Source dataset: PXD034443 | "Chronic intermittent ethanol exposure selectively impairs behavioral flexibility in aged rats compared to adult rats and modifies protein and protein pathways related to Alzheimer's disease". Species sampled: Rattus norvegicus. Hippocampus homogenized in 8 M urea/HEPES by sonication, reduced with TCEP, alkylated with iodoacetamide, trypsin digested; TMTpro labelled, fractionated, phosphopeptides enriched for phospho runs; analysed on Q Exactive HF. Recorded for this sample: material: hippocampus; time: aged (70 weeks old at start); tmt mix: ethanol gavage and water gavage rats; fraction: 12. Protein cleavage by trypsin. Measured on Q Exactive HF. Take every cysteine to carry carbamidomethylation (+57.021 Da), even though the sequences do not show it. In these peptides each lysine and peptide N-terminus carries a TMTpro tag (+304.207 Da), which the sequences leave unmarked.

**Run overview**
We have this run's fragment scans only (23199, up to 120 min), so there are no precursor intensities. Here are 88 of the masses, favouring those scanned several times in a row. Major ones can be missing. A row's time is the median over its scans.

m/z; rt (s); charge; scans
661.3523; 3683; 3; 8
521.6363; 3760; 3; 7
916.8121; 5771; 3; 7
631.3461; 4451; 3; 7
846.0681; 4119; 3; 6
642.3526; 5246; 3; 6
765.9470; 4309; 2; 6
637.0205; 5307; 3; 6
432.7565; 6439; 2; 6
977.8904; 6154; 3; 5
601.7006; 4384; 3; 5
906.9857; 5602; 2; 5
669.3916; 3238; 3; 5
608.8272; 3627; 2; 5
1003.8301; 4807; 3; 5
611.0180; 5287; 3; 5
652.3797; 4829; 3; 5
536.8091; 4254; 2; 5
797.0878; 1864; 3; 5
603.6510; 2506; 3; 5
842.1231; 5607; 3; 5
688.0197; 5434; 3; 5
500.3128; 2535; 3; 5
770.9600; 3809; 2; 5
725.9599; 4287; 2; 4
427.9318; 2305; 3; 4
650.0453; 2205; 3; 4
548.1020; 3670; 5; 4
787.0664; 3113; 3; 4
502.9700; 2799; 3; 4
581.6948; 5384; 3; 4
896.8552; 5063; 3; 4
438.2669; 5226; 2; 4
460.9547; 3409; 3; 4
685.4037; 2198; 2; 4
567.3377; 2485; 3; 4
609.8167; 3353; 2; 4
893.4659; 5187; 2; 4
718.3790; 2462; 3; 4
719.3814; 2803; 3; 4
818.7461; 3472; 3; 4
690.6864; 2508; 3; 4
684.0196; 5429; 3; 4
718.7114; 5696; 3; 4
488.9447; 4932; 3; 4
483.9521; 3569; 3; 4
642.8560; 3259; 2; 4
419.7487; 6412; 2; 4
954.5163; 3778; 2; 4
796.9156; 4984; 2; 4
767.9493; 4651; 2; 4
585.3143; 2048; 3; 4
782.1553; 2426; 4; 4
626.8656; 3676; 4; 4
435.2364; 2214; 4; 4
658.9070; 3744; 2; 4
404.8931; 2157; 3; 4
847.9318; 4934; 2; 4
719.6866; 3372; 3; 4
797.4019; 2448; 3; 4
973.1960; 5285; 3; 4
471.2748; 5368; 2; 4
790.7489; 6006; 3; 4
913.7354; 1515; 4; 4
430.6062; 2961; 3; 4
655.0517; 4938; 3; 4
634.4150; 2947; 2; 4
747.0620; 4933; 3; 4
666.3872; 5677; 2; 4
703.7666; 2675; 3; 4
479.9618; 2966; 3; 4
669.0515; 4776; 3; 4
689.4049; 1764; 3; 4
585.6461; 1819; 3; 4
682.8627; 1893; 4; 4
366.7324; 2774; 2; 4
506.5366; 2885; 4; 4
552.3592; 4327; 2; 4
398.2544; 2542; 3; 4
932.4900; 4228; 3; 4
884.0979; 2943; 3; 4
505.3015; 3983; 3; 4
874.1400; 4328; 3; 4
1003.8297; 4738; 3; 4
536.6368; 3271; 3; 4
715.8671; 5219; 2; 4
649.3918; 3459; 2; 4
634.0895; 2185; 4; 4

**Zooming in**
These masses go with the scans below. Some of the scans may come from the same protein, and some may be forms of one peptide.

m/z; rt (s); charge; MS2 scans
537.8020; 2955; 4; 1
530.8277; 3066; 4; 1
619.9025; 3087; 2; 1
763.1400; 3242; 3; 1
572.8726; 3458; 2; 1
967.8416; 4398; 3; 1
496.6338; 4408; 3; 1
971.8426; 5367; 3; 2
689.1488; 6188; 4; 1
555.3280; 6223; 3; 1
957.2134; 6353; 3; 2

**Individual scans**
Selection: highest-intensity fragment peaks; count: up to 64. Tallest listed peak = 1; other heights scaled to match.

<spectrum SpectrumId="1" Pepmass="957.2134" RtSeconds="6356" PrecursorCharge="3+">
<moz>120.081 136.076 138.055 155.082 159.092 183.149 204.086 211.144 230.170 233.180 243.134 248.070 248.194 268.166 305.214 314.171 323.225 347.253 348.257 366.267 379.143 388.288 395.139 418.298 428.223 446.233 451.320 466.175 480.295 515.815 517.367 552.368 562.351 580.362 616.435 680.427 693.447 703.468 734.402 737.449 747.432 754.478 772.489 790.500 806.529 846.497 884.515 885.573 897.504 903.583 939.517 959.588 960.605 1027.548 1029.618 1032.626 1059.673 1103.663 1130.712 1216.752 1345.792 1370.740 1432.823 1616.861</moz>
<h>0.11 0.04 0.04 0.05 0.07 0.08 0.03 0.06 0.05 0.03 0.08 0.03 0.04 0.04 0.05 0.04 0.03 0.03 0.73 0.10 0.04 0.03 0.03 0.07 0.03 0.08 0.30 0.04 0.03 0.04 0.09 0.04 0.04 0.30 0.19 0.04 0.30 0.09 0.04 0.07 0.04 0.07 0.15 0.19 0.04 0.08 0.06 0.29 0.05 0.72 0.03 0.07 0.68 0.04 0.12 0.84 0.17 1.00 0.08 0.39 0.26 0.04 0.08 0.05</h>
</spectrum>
Peak annotations:
y1 +K	451.320
y2 +E	580.362
y3 +I	693.447
y4 +I	806.529
y6 +GP	960.605
y7 +V	1059.673
y8 +A	1130.712
b1 +L	418.298
b2 +V	517.367
b3 +V	616.435
b4 +S	703.468
b5 +S	790.500
b6 +L	903.583
b7 +E	1032.626
b8 +A	1103.663
b9 +L	1216.752
b10 +E	1345.792
b11 +S	1432.823
y2-H2O	562.351
b5-H2O	772.489
b6-H2O	885.573
internal-GP	155.082
internal-PI-CO	183.149
internal-PI	211.144
internal-LE	243.134
internal-SC	248.070
internal-GPI	268.166
internal-LEA	314.171
internal-CFA	379.143
internal-SCF	395.139
internal-SCFA	466.175
F immonium	120.081
tag ion	305.214
Assignment: LVVSSLEALESCFAVGPIIEK, probability 99%
Protein: E3 ubiquitin-protein ligase UBR4 (Ubr4, Q2TL32)

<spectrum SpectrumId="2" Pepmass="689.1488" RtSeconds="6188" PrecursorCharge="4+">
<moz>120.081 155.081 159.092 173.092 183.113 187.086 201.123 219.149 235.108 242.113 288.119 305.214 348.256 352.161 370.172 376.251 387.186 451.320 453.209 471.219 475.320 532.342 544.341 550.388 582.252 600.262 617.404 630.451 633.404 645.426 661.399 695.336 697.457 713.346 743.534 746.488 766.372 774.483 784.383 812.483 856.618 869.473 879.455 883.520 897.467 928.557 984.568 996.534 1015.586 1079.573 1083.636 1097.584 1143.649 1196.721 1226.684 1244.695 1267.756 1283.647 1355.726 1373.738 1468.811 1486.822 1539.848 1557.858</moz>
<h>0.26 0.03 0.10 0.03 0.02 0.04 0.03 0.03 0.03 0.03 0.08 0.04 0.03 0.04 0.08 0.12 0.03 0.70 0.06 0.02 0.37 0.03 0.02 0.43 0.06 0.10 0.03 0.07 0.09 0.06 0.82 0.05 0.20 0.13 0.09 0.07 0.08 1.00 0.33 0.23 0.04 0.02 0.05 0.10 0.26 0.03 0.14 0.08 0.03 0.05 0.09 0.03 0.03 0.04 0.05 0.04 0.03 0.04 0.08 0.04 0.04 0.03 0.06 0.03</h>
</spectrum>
Peak annotations:
y1 +K	451.320
y2 +V	550.388
y3 +F	697.457
y4 +D	812.483
y5 +A	883.520
y6 +T	984.568
y7 +V	1083.636
y8 +I	1196.721
y9 +A	1267.756
b1 +A	376.251
b2 +V	475.320
b3 +W	661.399
b4 +L	774.483
b6 +PG	928.557
b7 +S	1015.586
b8 +Q	1143.649
b9 +T	1244.695
b10 +E	1373.738
b11 +L	1486.822
b12 +A	1557.858
b9-H2O	1226.684
b10-H2O	1355.726
b11-H2O	1468.811
b12-H2O	1539.848
a1	348.256
a3	633.404
a4	746.488
internal-PG	155.081
internal-TA	173.092
internal-VT-H2O	183.113
internal-VT	201.123
internal-PGS	242.113
internal-TAD	288.119
internal-PGSQ	370.172
internal-VTAD	387.186
internal-PGSQT	471.219
internal-PGSQTE	600.262
F immonium	120.081
W immonium	159.092
tag ion	305.214
Assignment: AVWLPGSQTELAIVTADFVK, probability 99%
Protein: E3 ubiquitin-protein ligase UBR4 (Ubr4, Q2TL32)

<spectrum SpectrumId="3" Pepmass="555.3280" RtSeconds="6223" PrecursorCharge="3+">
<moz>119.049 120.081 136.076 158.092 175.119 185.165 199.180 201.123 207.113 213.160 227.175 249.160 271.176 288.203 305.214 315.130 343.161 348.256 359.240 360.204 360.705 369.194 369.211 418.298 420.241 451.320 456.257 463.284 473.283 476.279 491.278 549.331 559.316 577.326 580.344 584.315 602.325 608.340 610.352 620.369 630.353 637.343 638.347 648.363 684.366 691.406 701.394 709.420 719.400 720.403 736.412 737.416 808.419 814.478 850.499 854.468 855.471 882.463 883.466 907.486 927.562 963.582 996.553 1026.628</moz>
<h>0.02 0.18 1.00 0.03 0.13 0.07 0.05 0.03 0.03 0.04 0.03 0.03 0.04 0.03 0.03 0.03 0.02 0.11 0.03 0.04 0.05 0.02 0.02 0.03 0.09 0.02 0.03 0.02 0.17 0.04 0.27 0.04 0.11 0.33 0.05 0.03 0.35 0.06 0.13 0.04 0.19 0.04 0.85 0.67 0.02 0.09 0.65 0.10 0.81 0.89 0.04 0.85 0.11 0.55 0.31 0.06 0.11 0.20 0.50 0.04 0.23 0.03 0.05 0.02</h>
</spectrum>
Peak annotations:
y1 +R	175.119
y2 +L	288.203
y3 +A	359.240
y4 +N	473.283
y5 +E	602.325
y6 +V	701.394
y7 +L	814.478
y8 +I	927.562
y9 +V	1026.628
b1 +D	420.241
b2 +A	491.278
b3 +F	638.347
b4 +V	737.416
b5 +I	850.499
b6 +L	963.582
y1-NH3	158.092
y2-NH3	271.176
y4-NH3	456.257
y5-H2O	584.315
y6-NH3	684.366
b4-H2O	719.400
a2	463.284
a3	610.352
a4	709.420
internal-VI-CO	185.165
internal-IL-CO	199.180
internal-VI	213.160
internal-IL	227.175
internal-ENA	315.130
internal-VEN	343.161
F immonium	120.081
tag ion	305.214
Assignment: DAFVILVENALR, probability 99%
Protein: Choline transporter-like protein 1 (Slc44a1, Q8VII6)

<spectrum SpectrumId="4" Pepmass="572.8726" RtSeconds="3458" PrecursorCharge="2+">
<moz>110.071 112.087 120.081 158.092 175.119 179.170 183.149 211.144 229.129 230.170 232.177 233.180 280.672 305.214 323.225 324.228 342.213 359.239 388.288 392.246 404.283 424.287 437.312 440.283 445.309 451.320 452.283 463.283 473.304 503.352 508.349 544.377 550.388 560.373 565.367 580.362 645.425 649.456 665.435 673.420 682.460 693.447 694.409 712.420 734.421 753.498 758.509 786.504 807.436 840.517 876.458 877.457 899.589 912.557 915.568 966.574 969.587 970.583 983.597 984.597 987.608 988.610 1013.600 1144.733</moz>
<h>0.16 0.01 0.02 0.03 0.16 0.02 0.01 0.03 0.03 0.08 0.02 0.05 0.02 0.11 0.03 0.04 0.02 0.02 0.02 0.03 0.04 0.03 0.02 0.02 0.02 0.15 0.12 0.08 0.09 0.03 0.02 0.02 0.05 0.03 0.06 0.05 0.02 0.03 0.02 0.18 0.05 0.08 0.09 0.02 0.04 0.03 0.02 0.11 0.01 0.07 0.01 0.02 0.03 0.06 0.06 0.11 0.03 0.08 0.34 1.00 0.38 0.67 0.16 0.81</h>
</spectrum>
Peak annotations:
y1 +R	175.119
y3 +LA	359.239
y6 +PLI	682.460
y7 +A	753.498
b1 +S	392.246
b2 +A	463.283
b4 +PL	673.420
b5 +I	786.504
b6 +L	899.589
y1-NH3	158.092
y2-NH3	229.129
y3-NH3	342.213
y6-NH3	665.435
a4	645.425
a5	758.509
precursor	1144.733
R-NH3 immonium	112.087
tag ion	305.214
Assignment: SAPLILAR, probability 90%
Protein: E3 ubiquitin-protein ligase UBR4 (Ubr4, Q2TL32)

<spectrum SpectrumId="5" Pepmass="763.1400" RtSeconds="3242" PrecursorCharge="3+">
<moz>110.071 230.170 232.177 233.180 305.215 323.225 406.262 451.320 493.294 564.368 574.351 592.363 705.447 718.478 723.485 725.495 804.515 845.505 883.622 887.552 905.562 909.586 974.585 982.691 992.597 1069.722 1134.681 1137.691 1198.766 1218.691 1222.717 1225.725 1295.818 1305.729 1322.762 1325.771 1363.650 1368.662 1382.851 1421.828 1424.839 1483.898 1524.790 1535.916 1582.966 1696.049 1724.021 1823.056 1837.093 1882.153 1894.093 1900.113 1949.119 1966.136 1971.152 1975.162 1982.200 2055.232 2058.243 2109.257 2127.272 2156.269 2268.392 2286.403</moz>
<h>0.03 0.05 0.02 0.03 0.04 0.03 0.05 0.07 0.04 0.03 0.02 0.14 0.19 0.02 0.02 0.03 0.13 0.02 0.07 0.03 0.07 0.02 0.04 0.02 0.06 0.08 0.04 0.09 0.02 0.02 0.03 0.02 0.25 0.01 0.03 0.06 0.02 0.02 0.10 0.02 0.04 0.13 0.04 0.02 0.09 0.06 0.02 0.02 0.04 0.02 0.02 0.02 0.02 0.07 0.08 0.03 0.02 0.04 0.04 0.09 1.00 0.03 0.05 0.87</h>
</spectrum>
Peak annotations:
y1 +K	451.320
y2 +K	883.622
y3 +V	982.691
y4 +S	1069.722
y5 +E	1198.766
y6 +P	1295.818
y7 +S	1382.851
y8 +T	1483.898
y9 +V	1582.966
y10 +I	1696.049
y12 +SV	1882.153
b1 +T	406.262
b2 +S	493.294
b3 +V	592.363
b4 +I	705.447
b5 +V	804.515
b6 +T	905.562
b7 +S	992.597
b9 +PE	1218.691
b10 +S	1305.729
b12 +VK	1837.093
b3-H2O	574.351
b6-H2O	887.552
b7-H2O	974.585
a3	564.368
internal-PESVK	845.505
tag ion	305.215
Assignment: TSVIVTSPESVKK, probability 99%
Protein: Cytochrome P450, family 46, subfamily a, polypeptide 1 (Cyp46a1, A0ABK0LFA2)

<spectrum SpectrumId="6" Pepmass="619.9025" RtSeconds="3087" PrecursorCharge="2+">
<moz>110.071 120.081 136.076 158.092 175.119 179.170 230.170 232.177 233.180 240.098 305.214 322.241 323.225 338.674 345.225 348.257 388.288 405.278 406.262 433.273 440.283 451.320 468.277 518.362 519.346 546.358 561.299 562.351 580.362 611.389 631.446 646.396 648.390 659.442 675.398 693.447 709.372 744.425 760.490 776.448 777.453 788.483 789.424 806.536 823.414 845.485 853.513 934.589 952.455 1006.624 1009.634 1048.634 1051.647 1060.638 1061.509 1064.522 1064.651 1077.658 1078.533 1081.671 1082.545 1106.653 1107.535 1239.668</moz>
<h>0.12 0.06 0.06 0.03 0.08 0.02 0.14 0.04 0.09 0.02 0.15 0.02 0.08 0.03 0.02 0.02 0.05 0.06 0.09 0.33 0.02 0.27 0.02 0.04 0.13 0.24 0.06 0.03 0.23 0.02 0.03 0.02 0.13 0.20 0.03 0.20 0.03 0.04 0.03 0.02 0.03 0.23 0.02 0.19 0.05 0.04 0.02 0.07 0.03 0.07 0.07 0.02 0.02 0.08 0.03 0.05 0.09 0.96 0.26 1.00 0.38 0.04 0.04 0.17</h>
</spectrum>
Peak annotations: -
Assignment: unknown

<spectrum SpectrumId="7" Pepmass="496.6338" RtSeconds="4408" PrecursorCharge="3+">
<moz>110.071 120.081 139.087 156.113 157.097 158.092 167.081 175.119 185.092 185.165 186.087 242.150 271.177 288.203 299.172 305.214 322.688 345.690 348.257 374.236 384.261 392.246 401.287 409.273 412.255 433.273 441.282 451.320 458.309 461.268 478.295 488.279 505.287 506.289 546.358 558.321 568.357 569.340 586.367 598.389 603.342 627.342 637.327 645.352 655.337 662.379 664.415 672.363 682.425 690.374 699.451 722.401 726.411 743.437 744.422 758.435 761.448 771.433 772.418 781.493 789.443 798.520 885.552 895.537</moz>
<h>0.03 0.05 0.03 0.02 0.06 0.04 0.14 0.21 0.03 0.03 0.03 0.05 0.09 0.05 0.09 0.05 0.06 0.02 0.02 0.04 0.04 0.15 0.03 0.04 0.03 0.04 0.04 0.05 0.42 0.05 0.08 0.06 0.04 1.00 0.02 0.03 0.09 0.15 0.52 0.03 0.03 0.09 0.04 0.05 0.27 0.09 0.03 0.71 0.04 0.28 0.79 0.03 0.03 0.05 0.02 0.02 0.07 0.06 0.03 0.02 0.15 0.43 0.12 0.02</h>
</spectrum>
Peak annotations:
y1 +R	175.119
y2 +L	288.203
y3 +L	401.287
y4 +G	458.309
y5 +Q	586.367
y6 +L	699.451
y7 +V	798.520
y8 +S	885.552
b1 +S	392.246
b2 +N	506.289
b3 +P	603.342
b4 +S	690.374
b5 +V	789.443
y1-NH3	158.092
y2-NH3	271.177
y3-NH3	384.261
y4-NH3	441.282
y5-NH3	569.340
y6-NH3	682.425
y7-NH3	781.493
b2-H2O	488.279
b4-H2O	672.363
b5-H2O	771.433
b5-NH3	772.418
a2	478.295
a4	662.379
a5	761.448
internal-PS-CO	157.097
internal-PS-H2O	167.081
internal-PS	185.092
internal-QG	186.087
internal-LQ	242.150
internal-LQG	299.172
internal-LQGL	412.255
tag ion	305.214
Assignment: SNPSVLQGLLR, probability 99%
Protein: E3 ubiquitin-protein ligase UBR4 (Ubr4, Q2TL32)

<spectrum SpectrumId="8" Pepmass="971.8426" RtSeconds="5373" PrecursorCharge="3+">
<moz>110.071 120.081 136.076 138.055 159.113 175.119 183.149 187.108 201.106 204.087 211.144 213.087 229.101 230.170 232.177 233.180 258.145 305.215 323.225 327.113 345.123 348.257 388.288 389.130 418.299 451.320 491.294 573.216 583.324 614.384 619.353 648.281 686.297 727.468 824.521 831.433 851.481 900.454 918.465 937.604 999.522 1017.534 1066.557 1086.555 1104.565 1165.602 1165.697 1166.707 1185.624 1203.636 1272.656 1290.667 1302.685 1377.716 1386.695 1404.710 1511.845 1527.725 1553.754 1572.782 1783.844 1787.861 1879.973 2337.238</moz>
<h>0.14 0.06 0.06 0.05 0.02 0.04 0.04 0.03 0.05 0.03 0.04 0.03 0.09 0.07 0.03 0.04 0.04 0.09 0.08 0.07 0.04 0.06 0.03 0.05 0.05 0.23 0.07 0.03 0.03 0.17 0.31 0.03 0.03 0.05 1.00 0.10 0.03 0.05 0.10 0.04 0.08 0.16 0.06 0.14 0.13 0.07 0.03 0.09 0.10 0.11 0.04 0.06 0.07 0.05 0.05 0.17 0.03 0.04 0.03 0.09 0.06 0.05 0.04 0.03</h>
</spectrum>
Peak annotations:
y1 +K	451.320
y2 +Y	614.384
y3 +L	727.468
y4 +P	824.521
y5 +I	937.604
y7 +PM	1165.697
b1 +W	491.294
b2 +Q	619.353
b4 +PD	831.433
b5 +S	918.465
b6 +V	1017.534
b7 +S	1104.565
b8 +V	1203.636
b9 +S	1290.667
b10 +N	1404.710
y14-NH3	1879.973
b5-H2O	900.454
b6-H2O	999.522
b7-H2O	1086.555
b8-H2O	1185.624
b9-H2O	1272.656
b10-H2O	1386.695
internal-SV-CO	159.113
internal-IP-CO	183.149
internal-SV	187.108
internal-PM-CO	201.106
internal-IP	211.144
internal-PD	213.087
internal-PM	229.101
internal-PSC-H2O	327.113
internal-PSC	345.123
internal-CPM	389.130
internal-PSCPM	573.216
internal-PSCPMI	686.297
Y immonium	136.076
tag ion	305.215
Assignment: WQPDSVSVSNPSCPMIPLYK, probability 99%
Protein: Carboxypeptidase M (Cpm, A6IGT0)

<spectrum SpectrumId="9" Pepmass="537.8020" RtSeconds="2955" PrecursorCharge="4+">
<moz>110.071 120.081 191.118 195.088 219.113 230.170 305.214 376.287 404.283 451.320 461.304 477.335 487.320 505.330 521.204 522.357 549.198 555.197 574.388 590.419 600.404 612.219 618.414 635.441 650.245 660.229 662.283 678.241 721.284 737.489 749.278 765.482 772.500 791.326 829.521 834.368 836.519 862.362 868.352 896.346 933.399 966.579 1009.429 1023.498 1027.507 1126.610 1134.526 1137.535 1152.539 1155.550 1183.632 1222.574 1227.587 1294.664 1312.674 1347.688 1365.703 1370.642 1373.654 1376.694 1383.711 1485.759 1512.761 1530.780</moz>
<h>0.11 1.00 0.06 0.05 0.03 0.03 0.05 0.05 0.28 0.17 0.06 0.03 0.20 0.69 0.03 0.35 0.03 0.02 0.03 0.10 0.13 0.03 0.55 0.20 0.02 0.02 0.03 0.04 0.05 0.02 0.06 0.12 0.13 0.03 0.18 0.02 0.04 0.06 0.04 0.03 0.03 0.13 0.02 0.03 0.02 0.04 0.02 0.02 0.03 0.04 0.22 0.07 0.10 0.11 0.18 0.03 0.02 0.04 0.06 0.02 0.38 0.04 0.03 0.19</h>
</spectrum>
Peak annotations:
y1 +K	451.320
y2 +A	522.357
y3 +L	635.441
y4 +H	772.500
y5 +G	829.521
y6 +H	966.579
y7 +C	1126.610
y8 +G	1183.632
y9 +E	1312.674
y10 +A	1383.711
y11 +F	1530.780
b1 +V	404.283
b2 +T	505.330
b3 +I	618.414
b4 +F	765.482
b5 +A	836.519
b10	1376.694
y9-H2O	1294.664
y10-H2O	1365.703
y11-H2O	1512.761
b2-H2O	487.320
b3-H2O	600.404
a1	376.287
a2	477.335
a3	590.419
a4	737.489
internal-FA-CO	191.118
internal-HG	195.088
internal-FA	219.113
H immonium	110.071
F immonium	120.081
tag ion	305.214
Assignment: VTIFAEGCHGHLAK, probability 99%
Protein: Electron transfer flavoprotein-ubiquinone oxidoreductase, mitochondrial (Etfdh, Q6UPE1)

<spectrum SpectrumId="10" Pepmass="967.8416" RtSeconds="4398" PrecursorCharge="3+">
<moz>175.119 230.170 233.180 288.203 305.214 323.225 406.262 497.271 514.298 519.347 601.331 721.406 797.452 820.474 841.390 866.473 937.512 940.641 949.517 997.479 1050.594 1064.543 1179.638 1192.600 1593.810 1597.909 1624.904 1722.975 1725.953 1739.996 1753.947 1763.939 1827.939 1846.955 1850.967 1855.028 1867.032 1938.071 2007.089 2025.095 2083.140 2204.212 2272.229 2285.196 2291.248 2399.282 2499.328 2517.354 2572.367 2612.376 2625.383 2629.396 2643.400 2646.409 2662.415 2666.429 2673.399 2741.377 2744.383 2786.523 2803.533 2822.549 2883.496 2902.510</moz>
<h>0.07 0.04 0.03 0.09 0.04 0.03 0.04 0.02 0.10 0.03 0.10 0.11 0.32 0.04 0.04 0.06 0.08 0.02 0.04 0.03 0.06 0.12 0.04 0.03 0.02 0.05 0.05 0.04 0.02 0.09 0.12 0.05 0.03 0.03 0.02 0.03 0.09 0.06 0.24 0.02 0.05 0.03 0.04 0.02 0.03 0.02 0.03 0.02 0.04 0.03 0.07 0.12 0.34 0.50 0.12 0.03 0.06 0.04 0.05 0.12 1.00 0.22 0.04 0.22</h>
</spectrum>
Peak annotations:
y1 +R	175.119
y2 +L	288.203
y4 +PE	514.298
y5 +S	601.331
y7 +PV	797.452
b1 +T	406.262
b2 +L	519.347
b4 +SD	721.406
b5 +V	820.474
b6 +E	949.517
b7 +D	1064.543
b8 +Q	1192.600
b9 +K	1624.904
b10 +E	1753.947
b11 +L	1867.032
b12 +A	1938.071
y4-NH3	497.271
y8-H3PO4	866.473
y9-H3PO4	937.512
y10-H3PO4	1050.594
y11-H3PO4	1179.638
y13-H3PO4	1739.996
y14-H3PO4	1855.028
y16-H3PO4	2083.140
y18-H3PO4	2285.196
b13-H3PO4	2007.089
a10	1725.953
tag ion	305.214
Assignment: TLSDVEDQKELAS[+79.9663]PVSPELR, probability 99%
Protein: E3 ubiquitin-protein ligase UBR4 (Ubr4, Q2TL32)

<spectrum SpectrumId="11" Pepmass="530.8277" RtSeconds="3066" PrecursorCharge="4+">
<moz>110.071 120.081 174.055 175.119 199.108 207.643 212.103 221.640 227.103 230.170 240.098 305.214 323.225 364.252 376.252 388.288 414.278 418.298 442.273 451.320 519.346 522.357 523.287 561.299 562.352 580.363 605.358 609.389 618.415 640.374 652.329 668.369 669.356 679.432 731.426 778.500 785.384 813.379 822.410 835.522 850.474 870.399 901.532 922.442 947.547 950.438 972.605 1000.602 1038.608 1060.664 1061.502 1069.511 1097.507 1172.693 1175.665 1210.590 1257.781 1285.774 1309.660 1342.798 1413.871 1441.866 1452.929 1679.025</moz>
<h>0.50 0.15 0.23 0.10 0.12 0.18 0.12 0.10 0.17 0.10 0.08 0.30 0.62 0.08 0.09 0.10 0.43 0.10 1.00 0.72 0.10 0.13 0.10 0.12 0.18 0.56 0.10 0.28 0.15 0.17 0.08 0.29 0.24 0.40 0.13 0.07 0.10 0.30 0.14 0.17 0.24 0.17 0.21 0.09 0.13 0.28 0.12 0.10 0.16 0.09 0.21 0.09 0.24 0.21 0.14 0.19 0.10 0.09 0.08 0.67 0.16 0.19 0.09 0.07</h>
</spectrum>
Peak annotations:
y1 +K	451.320
y2 +E	580.363
y3 +V	679.432
y4 +V	778.500
b6	1342.798
b7 +V	1441.866
y2-H2O	562.352
a7	1413.871
tag ion	305.214
Assignment: YLSQKNVVEK, probability 98%
Protein: E3 ubiquitin-protein ligase UBR4 (Ubr4, Q2TL32)

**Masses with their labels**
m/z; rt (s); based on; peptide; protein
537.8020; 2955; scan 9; VTIFAEGCHGHLAK; Etfdh
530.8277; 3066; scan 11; YLSQKNVVEK; Ubr4
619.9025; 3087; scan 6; unassigned; -
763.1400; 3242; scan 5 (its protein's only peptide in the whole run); TSVIVTSPESVKK; Cyp46a1 (rests on one peptide)
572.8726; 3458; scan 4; SAPLILAR; Ubr4
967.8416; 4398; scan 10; TLSDVEDQKELAS[+79.9663]PVSPELR; Ubr4
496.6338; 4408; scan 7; SNPSVLQGLLR; Ubr4
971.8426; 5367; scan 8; WQPDSVSVSNPSCPMIPLYK; Cpm
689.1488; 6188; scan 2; AVWLPGSQTELAIVTADFVK; Ubr4
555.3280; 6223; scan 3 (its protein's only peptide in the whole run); DAFVILVENALR; Slc44a1 (rests on one peptide)
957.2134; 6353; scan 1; LVVSSLEALESCFAVGPIIEK; Ubr4

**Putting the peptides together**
- Scans 1, 2, 4, 7, 10 and 11: 6 peptides of E3 ubiquitin-protein ligase UBR4 (Ubr4, Q2TL32). These scans cover residues 166-185, 850-857, 1571-1580, 2005-2024, 2478-2498 and 4619-4629 of its 5194 residues.